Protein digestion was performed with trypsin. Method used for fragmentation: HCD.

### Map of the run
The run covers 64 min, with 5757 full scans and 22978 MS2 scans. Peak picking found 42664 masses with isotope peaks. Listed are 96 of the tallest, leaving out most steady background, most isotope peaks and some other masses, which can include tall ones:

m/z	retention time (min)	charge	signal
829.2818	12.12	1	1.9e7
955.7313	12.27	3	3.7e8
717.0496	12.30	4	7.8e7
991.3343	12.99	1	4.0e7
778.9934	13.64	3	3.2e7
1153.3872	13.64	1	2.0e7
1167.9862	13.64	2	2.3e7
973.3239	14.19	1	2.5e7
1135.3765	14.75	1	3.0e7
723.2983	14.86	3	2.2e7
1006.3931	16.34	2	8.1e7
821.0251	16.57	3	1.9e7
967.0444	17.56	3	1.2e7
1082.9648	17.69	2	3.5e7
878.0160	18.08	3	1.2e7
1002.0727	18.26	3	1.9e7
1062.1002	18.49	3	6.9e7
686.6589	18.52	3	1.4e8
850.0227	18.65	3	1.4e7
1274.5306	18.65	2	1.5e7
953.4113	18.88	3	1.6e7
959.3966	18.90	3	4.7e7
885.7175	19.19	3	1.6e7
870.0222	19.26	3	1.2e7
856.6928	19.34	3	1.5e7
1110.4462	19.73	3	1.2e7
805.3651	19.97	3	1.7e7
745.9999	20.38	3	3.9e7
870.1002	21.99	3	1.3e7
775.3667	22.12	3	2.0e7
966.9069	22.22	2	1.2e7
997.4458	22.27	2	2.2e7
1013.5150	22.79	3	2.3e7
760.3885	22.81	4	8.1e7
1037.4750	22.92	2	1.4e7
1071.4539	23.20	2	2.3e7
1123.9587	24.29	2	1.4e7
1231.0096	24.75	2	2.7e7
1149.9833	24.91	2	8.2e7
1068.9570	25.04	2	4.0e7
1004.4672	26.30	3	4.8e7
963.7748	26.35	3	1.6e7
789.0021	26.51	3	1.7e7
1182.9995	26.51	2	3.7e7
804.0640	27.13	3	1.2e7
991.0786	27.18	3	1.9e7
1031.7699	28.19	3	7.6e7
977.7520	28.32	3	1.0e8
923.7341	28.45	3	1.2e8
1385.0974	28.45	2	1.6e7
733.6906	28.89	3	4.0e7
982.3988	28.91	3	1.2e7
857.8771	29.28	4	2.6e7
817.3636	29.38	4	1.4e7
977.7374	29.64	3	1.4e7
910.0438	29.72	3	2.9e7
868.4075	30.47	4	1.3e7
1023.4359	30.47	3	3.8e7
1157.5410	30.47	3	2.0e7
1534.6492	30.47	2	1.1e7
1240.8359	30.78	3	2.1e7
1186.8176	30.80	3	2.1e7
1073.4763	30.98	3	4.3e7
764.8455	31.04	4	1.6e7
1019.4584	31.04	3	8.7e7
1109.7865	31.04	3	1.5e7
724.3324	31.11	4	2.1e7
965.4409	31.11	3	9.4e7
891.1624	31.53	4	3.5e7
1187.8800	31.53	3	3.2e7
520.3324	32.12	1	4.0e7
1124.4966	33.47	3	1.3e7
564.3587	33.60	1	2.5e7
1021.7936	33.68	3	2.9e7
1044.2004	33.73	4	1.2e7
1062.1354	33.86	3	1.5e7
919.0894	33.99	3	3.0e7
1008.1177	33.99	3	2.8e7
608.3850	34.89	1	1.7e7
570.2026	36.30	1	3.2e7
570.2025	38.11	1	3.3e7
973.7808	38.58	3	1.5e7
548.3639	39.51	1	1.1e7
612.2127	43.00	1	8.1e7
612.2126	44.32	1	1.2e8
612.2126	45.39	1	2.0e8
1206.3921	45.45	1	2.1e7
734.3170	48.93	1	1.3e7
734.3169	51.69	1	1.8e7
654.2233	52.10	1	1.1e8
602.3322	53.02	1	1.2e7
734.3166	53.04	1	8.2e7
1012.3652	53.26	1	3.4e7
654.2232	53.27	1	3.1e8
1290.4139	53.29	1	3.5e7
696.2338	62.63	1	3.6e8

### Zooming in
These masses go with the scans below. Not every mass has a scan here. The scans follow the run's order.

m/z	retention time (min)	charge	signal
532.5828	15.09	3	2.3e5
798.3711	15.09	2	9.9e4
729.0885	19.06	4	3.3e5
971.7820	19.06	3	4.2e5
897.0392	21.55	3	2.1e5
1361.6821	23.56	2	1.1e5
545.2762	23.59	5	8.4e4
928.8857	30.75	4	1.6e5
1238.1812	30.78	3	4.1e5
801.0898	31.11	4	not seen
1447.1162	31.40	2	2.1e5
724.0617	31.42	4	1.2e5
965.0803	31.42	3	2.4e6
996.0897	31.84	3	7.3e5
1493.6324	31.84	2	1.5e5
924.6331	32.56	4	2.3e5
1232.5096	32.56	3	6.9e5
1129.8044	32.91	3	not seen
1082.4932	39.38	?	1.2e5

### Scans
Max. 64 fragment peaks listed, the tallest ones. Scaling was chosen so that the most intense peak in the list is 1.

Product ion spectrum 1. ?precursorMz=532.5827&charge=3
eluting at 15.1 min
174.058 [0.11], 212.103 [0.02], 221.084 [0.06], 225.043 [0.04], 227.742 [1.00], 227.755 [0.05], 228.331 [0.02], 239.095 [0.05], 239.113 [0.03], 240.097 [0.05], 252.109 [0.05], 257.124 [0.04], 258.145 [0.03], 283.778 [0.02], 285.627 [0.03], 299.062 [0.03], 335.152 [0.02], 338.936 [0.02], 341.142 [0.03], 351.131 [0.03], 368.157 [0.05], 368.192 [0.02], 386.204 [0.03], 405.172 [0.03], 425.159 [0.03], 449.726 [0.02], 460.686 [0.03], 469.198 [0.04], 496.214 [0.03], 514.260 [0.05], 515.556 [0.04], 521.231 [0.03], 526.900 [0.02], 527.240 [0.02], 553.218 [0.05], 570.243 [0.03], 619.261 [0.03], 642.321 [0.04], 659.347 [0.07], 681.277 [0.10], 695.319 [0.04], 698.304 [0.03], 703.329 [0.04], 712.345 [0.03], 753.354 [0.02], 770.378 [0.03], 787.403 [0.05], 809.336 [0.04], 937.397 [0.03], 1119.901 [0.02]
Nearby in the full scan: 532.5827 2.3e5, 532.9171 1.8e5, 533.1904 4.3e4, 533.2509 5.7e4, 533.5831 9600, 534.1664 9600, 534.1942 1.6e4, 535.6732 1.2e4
Interpreted peaks: 174.058 is b(1) | 681.277 is b(5) | 659.347 is y(5) | 787.403 is y(6) | 514.260 is y(4)-NH3 | 553.218 is b(4) | 642.321 is y(5)-NH3 | 469.198 is b(7)^2 | 703.329 is y(11)-NH3^2 | 809.336 is b(6) | 386.204 is y(3)-NH3 | 405.172 is b(6)^2 | 460.686 is b(7)-NH3^2 | 770.378 is y(6)-NH3 | 937.397 is b(7) | 258.145 is y(2)-NH3 | 425.159 is b(3) | 341.142 is b(5)^2 | 449.726 is y(7)-NH3^2
Putative peptide: (+42.01)-MNHQQQQQQQQK
Certainty: 99%

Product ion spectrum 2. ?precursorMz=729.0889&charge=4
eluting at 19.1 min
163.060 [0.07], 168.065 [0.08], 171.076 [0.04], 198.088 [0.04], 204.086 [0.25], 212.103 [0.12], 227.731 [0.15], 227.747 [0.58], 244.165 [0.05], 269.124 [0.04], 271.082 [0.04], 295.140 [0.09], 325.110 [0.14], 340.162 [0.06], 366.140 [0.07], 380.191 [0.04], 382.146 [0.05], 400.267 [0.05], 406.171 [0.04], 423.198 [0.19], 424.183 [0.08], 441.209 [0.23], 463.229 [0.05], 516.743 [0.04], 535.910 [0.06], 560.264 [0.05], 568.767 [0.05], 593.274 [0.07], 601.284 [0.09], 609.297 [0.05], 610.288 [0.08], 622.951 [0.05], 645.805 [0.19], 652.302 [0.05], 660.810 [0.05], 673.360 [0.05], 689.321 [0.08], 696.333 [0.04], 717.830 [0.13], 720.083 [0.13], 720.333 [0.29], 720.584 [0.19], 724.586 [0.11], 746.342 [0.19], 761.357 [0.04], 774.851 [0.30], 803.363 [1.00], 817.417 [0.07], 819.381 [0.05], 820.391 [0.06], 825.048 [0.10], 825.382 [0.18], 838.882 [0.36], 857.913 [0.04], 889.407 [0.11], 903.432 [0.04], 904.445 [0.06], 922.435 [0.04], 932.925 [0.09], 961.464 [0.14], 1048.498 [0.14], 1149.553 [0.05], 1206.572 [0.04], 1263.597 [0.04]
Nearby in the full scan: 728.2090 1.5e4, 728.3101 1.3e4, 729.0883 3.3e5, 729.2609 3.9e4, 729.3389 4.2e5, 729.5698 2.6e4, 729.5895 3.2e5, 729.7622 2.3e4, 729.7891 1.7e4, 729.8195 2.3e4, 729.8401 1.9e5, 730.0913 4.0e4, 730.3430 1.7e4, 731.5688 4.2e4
Interpreted peaks: 803.363 is y(20)^2 | 838.882 is y(21)^2 | 774.851 is y(19)^2 | 441.209 is b(5) | 423.198 is b(5)-H2O | 746.342 is y(18)^2 | 825.382 is y(30)^3 isotope | 1048.498 is y(11) | 961.464 is y(10) | 717.830 is y(17)^2 | 212.103 is internal PN | 889.407 is y(22)^2 | 724.586 is prec-H2O^4 | 825.048 is y(30)^3 | 932.925 is y(23)^2 | 689.321 is y(16)^2 | 424.183 is b(5)-NH3 | 593.274 is y(22)^3 | 817.417 is y(8) | 340.162 is b(4) | 535.910 is y(20)^3 | 904.445 is y(9) | 820.391 is b(10) | 244.165 is y(2) | 652.302 is b(8) | 400.267 is y(3) | 673.360 is y(6) | 1149.553 is y(12) | 660.810 is y(15)^2 | 380.191 is internal PGGPA | 1206.572 is y(13) | 269.124 is internal GPN | 1263.597 is y(14) | 903.432 is b(11)-H2O
Putative peptide: AGPNTPGGPATQSTAGGGGGGGGTSGSGSSGERPK
Certainty: 99%

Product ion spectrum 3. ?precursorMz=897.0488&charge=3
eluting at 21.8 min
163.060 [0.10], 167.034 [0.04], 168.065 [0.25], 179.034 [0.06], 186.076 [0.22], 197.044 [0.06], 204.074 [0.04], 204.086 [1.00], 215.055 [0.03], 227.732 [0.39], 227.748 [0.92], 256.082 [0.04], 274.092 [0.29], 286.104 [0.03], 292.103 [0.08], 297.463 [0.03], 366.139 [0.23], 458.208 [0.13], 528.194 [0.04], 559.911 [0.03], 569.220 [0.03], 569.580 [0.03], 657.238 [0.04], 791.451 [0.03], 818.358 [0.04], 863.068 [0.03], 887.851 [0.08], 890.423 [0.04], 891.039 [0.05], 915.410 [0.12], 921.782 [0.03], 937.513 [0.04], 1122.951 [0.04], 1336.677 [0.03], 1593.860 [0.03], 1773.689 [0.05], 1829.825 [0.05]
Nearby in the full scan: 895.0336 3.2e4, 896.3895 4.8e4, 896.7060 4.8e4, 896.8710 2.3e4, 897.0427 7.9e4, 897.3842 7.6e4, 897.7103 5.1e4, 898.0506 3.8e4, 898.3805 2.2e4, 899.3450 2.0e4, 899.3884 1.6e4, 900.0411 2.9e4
Interpreted peaks: nothing assigned
Putative peptide: none found

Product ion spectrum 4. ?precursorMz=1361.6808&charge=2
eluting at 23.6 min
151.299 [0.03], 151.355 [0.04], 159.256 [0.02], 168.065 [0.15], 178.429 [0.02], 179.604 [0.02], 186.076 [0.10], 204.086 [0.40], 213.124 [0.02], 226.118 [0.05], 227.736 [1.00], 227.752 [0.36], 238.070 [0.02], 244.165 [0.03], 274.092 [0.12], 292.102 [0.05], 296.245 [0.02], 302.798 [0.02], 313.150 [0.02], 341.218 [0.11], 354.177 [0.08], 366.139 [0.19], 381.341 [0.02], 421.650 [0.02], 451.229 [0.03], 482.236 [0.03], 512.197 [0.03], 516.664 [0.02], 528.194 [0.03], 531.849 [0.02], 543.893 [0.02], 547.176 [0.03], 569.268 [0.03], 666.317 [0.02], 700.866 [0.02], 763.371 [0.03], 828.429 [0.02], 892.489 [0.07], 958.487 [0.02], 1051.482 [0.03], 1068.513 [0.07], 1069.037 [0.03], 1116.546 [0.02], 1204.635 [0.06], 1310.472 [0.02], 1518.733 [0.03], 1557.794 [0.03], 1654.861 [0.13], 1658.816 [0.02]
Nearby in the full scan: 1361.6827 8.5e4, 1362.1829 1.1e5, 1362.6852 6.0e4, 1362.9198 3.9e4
Interpreted peaks: 1654.861 is y(15) | 341.218 is y(3) | 354.177 is b(5)-H2O | 892.489 is y(8) | 1068.513 is b(11) | 1204.635 is y(11) | 244.165 is y(2) | 1518.733 is b(15) | 482.236 is b(6)-H2O | 1051.482 is b(11)-NH3 | 1557.794 is y(14) | 569.268 is b(7)-H2O | 666.317 is b(8)-H2O
Putative peptide: GSGVAQSPQQQPPQQPSQPQQPTPPK
Certainty: 60%

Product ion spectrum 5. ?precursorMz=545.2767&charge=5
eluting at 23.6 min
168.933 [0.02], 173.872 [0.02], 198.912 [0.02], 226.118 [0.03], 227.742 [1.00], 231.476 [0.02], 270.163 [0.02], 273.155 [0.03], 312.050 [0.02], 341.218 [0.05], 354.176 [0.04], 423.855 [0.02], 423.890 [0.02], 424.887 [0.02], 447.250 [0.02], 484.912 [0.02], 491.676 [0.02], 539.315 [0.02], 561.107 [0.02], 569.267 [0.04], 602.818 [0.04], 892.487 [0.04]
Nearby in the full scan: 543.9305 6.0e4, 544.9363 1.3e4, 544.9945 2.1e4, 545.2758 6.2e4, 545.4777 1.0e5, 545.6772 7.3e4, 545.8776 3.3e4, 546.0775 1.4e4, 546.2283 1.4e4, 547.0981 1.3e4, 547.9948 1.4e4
Interpreted peaks: 341.218 is y(3) | 354.176 is b(5)-H2O | 602.818 is y(11)^2 | 569.267 is b(7)-H2O | 892.487 is y(8) | 270.163 is y(5)^2 | 539.315 is y(5)
Putative peptide: GSGVAQSPQQQPPQQPSQPQQPTPPK
Certainty: 60%

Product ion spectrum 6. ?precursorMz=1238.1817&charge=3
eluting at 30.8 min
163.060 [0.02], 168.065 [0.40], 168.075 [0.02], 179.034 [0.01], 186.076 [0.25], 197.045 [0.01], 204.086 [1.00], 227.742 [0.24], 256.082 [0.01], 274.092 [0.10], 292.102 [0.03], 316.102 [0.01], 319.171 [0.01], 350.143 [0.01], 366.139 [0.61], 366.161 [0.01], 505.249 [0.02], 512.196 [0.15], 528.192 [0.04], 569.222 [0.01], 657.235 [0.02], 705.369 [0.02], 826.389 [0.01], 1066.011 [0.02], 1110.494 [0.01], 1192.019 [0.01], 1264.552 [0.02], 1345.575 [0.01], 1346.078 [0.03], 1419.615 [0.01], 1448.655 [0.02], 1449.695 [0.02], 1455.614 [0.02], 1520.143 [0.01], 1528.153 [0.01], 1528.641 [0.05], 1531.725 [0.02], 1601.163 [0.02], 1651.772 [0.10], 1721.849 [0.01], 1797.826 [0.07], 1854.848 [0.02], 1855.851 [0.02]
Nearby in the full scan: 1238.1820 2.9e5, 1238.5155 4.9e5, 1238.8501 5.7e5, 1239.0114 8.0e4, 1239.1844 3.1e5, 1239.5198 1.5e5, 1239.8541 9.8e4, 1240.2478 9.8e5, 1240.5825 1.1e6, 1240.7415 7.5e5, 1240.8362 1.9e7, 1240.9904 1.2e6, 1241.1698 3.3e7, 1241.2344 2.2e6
Interpreted peaks: 204.086 is HexNAc | 366.139 is HexHexNAc | 168.065 is HexNAc-2H2O | 186.076 is HexNAc-H2O | 512.196 is HexHexNAcFuc | 1651.772 is Y1 | 274.092 is NeuAc-H2O | 1797.826 is Y1+Fuc | 528.192 is Hex2HexNAc | 292.102 is NeuAc | 1855.851 is Y2 isotope | 657.235 is HexHexNAcNeuAc | 1854.848 is Y2 | 705.369 is y(6) | 505.249 is y(4) | 826.389 is Y1^2 | 319.171 is y(3)
Putative peptide: ETWNN(+2262.81)VTVWGSR via the M+1 peak
Certainty: 90%

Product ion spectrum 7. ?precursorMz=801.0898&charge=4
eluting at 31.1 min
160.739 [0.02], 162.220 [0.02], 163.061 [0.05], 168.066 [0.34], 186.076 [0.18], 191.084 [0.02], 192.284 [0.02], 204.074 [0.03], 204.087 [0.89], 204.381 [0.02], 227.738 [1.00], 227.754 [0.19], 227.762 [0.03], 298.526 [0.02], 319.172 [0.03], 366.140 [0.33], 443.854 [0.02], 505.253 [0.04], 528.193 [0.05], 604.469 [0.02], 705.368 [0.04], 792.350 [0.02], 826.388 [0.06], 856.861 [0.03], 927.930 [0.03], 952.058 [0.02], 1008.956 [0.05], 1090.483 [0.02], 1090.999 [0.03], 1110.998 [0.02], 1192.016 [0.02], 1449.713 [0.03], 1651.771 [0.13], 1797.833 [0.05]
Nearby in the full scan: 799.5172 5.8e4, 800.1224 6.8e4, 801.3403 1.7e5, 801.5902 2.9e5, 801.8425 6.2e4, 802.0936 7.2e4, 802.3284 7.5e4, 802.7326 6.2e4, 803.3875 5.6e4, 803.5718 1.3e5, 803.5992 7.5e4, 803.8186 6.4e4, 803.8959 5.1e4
Interpreted peaks: 204.087 is HexNAc | 168.066 is HexNAc-2H2O | 366.140 is HexHexNAc | 186.076 is HexNAc-H2O | 1651.771 is Y1 | 826.388 is Y1^2 | 1797.833 is Y1+Fuc | 1008.956 is Y3^2 | 528.193 is Hex2HexNAc | 705.368 is y(6) | 505.253 is y(4) | 927.930 is Y2^2 | 319.172 is y(3)
Putative peptide: ETWNNVTVWGSR plus an N-glycan near 1753 Da; its composition is open
Certainty: 90%

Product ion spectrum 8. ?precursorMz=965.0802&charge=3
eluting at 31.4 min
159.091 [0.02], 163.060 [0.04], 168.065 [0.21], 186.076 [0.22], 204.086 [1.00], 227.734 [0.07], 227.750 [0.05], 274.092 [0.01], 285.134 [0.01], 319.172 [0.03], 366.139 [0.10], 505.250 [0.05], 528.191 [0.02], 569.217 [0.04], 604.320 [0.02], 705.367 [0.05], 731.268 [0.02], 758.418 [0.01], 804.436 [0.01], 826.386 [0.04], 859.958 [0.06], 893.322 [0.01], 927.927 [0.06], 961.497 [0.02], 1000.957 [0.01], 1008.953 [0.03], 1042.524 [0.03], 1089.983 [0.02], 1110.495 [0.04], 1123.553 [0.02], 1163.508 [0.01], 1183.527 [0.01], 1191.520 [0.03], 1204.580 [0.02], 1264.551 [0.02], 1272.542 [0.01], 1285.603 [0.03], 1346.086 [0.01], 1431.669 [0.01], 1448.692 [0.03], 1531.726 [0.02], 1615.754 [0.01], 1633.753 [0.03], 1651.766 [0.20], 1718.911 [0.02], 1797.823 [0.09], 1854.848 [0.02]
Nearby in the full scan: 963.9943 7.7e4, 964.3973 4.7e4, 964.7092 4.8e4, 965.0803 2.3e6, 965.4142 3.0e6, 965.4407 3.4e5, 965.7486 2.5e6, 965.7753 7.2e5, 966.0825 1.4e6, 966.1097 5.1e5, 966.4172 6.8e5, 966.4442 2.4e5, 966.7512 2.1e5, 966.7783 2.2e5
Interpreted peaks: 204.086 is HexNAc | 186.076 is HexNAc-H2O | 168.065 is HexNAc-2H2O | 1651.766 is Y1 | 366.139 is HexHexNAc | 1797.823 is Y1+Fuc | 927.927 is Y2^2 | 505.250 is y(4) | 705.367 is y(6) | 826.386 is Y1^2 | 1448.692 is Y0 | 1008.953 is Y3^2 | 319.172 is y(3) | 1089.983 is Y4^2 | 1854.848 is Y2 | 528.191 is Hex2HexNAc | 604.320 is y(5) | 159.091 is immonium W | 804.436 is y(7) | 1000.957 is Y2+Fuc^2
Putative peptide: ETWNN(+1444.53)VTVWGSR
Certainty: 90%

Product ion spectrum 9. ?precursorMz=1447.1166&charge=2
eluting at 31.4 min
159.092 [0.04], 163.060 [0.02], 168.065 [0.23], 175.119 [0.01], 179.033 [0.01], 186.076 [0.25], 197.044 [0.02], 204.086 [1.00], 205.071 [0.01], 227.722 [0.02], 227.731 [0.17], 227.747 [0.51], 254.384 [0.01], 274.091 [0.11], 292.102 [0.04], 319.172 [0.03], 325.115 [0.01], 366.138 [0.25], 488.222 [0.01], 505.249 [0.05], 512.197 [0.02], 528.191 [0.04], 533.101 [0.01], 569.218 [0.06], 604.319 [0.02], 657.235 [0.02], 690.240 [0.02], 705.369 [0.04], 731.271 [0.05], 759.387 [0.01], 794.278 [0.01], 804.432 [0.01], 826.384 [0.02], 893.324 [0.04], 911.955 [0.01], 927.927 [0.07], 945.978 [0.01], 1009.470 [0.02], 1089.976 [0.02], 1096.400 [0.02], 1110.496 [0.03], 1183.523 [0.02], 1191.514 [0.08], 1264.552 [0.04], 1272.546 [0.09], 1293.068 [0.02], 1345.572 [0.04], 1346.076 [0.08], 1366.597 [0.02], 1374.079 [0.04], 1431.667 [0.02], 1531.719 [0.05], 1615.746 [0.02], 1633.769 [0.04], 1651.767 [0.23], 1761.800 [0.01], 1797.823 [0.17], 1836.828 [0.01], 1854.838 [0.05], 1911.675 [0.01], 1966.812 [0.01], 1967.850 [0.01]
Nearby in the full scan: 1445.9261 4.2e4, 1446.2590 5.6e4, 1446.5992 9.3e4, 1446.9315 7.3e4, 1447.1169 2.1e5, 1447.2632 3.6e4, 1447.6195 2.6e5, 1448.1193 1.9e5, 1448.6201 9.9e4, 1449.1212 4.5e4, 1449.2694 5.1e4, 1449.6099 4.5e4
Interpreted peaks: 204.086 is HexNAc | 366.138 is HexHexNAc | 186.076 is HexNAc-H2O | 168.065 is HexNAc-2H2O | 1651.767 is Y1 | 1797.823 is Y1+Fuc | 927.927 is Y2^2 | 1854.838 is Y2 | 505.249 is y(4) | 705.369 is y(6) | 159.092 is immonium W | 528.191 is Hex2HexNAc | 319.172 is y(3) | 826.384 is Y1^2 | 1089.976 is Y4^2 | 512.197 is HexHexNAcFuc | 604.319 is y(5) | 804.432 is y(7) | 175.119 is y(1) | 488.222 is y(4)-NH3
Putative peptide: ETWNNVTVWGSR with an N-glycan of about 1445 Da, composition not settled
Certainty: 90%

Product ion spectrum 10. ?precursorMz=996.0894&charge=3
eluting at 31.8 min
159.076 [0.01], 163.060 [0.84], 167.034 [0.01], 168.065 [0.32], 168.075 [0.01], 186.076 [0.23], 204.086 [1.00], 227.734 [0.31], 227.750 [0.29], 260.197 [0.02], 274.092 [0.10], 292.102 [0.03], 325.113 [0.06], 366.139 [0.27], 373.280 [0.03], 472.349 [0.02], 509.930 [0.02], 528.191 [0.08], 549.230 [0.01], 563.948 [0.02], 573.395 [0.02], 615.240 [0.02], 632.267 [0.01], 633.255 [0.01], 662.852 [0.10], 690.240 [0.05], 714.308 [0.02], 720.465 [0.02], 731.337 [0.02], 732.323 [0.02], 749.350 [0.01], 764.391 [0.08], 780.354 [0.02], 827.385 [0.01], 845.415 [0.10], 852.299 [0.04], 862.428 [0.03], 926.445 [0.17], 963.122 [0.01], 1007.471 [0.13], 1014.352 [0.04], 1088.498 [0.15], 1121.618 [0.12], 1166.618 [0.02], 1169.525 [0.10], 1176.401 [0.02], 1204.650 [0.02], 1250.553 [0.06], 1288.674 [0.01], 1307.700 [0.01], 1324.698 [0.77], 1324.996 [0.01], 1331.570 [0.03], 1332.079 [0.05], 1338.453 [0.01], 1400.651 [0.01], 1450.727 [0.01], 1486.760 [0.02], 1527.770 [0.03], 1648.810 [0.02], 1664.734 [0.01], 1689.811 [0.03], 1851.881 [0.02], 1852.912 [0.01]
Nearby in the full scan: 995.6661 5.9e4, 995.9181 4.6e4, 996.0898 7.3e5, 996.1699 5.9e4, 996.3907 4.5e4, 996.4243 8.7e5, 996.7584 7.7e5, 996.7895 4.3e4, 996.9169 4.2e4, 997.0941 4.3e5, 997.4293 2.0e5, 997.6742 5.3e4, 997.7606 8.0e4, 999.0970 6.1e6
Interpreted peaks: 204.086 is HexNAc | 1324.698 is Y1 | 168.065 is HexNAc-2H2O | 366.139 is HexHexNAc | 186.076 is HexNAc-H2O | 926.445 is Y4^2 | 1007.471 is Y5^2 | 1121.618 is Y0 | 662.852 is Y1^2 | 528.191 is Hex2HexNAc | 764.391 is Y2^2 | 373.280 is y(3) | 1527.770 is Y2 | 862.428 is b(8) | 563.948 is Y3^3 | 732.323 is b(7)-NH3 | 1851.881 is Y4 | 731.337 is b(7)-H2O | 509.930 is Y2^3 | 720.465 is y(6) | 573.395 is y(5) | 472.349 is y(4) | 260.197 is y(2) | 633.255 is b(6)-NH3 | 632.267 is b(6)-H2O | 749.350 is b(7) | 549.230 is b(5) | 159.076 is b(2)
Putative peptide: SAENFTVLIK, glycosylated (about 1865 Da of glycan, composition uncertain)
Certainty: 90%

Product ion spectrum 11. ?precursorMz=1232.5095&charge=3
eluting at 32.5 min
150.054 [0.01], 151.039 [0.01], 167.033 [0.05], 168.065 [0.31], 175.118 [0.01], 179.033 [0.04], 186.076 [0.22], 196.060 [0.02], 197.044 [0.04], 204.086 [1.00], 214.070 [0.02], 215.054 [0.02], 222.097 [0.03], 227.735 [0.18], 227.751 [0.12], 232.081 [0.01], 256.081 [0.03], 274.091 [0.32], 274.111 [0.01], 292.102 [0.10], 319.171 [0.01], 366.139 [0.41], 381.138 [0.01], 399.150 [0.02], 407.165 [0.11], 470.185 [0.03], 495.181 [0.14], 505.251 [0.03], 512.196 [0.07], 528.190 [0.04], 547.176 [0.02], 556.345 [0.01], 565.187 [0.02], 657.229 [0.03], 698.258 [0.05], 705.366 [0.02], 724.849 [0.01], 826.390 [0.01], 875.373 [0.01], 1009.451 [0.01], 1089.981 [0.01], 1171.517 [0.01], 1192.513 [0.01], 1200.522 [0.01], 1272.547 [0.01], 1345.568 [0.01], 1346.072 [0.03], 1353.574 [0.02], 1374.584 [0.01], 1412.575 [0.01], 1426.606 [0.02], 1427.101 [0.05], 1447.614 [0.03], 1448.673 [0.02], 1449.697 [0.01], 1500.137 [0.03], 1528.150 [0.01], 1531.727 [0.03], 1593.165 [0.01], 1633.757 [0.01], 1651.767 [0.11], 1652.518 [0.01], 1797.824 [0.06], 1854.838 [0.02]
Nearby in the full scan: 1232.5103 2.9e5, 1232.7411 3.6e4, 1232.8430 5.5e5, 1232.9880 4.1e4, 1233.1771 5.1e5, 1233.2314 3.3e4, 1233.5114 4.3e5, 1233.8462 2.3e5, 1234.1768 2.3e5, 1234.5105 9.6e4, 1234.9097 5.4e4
Interpreted peaks: 204.086 is HexNAc | 366.139 is HexHexNAc | 274.091 is NeuAc-H2O | 168.065 is HexNAc-2H2O | 186.076 is HexNAc-H2O | 1651.767 is Y1 | 292.102 is NeuAc | 512.196 is HexHexNAcFuc | 1797.824 is Y1+Fuc | 528.190 is Hex2HexNAc | 657.229 is HexHexNAcNeuAc | 505.251 is y(4) | 705.366 is y(6) | 1854.838 is Y2 | 1448.673 is Y0 | 826.390 is Y1^2 | 1089.981 is Y4^2 | 319.171 is y(3) | 175.118 is y(1) | 724.849 is Y0^2
Putative peptide: ETWNNVTVWGSR with an N-glycan of about 2247 Da, composition not settled
Certainty: 90%

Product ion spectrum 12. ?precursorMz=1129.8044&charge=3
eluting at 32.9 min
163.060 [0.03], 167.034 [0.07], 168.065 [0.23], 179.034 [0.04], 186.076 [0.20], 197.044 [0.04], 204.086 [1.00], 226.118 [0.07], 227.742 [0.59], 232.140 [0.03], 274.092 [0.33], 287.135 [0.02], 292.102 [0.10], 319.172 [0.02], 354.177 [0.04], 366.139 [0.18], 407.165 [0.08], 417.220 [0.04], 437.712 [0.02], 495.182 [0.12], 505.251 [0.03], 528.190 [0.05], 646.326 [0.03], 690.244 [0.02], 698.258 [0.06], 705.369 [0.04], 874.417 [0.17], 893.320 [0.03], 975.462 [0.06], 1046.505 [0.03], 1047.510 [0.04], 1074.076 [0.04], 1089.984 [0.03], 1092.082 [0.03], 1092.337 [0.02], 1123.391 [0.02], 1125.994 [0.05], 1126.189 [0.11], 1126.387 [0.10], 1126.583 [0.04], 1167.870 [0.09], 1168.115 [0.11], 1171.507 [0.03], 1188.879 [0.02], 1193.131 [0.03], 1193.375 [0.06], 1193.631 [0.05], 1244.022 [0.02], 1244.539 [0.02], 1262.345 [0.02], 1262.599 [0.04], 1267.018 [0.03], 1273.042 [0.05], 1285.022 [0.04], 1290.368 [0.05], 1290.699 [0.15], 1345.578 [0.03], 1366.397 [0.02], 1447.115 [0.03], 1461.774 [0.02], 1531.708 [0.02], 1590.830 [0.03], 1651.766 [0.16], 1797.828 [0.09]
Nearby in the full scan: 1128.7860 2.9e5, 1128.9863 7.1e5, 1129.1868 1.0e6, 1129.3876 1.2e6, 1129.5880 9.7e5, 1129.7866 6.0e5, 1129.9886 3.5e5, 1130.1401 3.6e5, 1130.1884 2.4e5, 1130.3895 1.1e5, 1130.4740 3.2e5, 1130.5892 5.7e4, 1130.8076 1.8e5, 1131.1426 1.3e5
Interpreted peaks: 204.086 is HexNAc | 274.092 is NeuAc-H2O | 168.065 is HexNAc-2H2O | 186.076 is HexNAc-H2O | 366.139 is HexHexNAc | 1651.766 is Y1 | 292.102 is NeuAc | 1797.828 is Y1+Fuc | 528.190 is Hex2HexNAc | 705.369 is y(6) | 505.251 is y(4) | 1089.984 is Y4^2 | 319.172 is y(3)
Putative peptide: ETWNN(+1938.71)VTVWGSR
Certainty: 90%

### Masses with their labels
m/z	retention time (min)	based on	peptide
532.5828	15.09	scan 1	(+42.01)-MNHQQQQQQQQK
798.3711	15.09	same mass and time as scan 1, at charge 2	(+42.01)-MNHQQQQQQQQK
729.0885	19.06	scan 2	AGPNTPGGPATQSTAGGGGGGGGTSGSGSSGERPK
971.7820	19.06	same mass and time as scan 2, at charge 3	AGPNTPGGPATQSTAGGGGGGGGTSGSGSSGERPK
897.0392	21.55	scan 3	unlabelled
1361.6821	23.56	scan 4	GSGVAQSPQQQPPQQPSQPQQPTPPK (uncertain)
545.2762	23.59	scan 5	GSGVAQSPQQQPPQQPSQPQQPTPPK (uncertain)
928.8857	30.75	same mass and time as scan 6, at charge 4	ETWNN(+2262.81)VTVWGSR via the M+1 peak
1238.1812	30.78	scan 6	ETWNN(+2262.81)VTVWGSR via the M+1 peak
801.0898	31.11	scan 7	ETWNNVTVWGSR plus an N-glycan near 1753 Da; its composition is open
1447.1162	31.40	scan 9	ETWNNVTVWGSR plus an N-glycan near 1445 Da; its composition is open
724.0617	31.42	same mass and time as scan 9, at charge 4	ETWNNVTVWGSR carrying about 1445 Da of N-glycan of unsettled composition
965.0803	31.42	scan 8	ETWNN(+1444.53)VTVWGSR
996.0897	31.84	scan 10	SAENFTVLIK, glycosylated (about 1865 Da of glycan, composition uncertain)
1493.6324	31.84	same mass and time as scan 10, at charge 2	SAENFTVLIK, glycosylated (about 1865 Da of glycan, composition uncertain)
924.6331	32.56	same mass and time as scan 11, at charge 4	ETWNNVTVWGSR carrying about 2247 Da of N-glycan of unsettled composition
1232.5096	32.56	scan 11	ETWNNVTVWGSR plus an N-glycan near 2247 Da; its composition is open
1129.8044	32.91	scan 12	ETWNN(+1938.71)VTVWGSR
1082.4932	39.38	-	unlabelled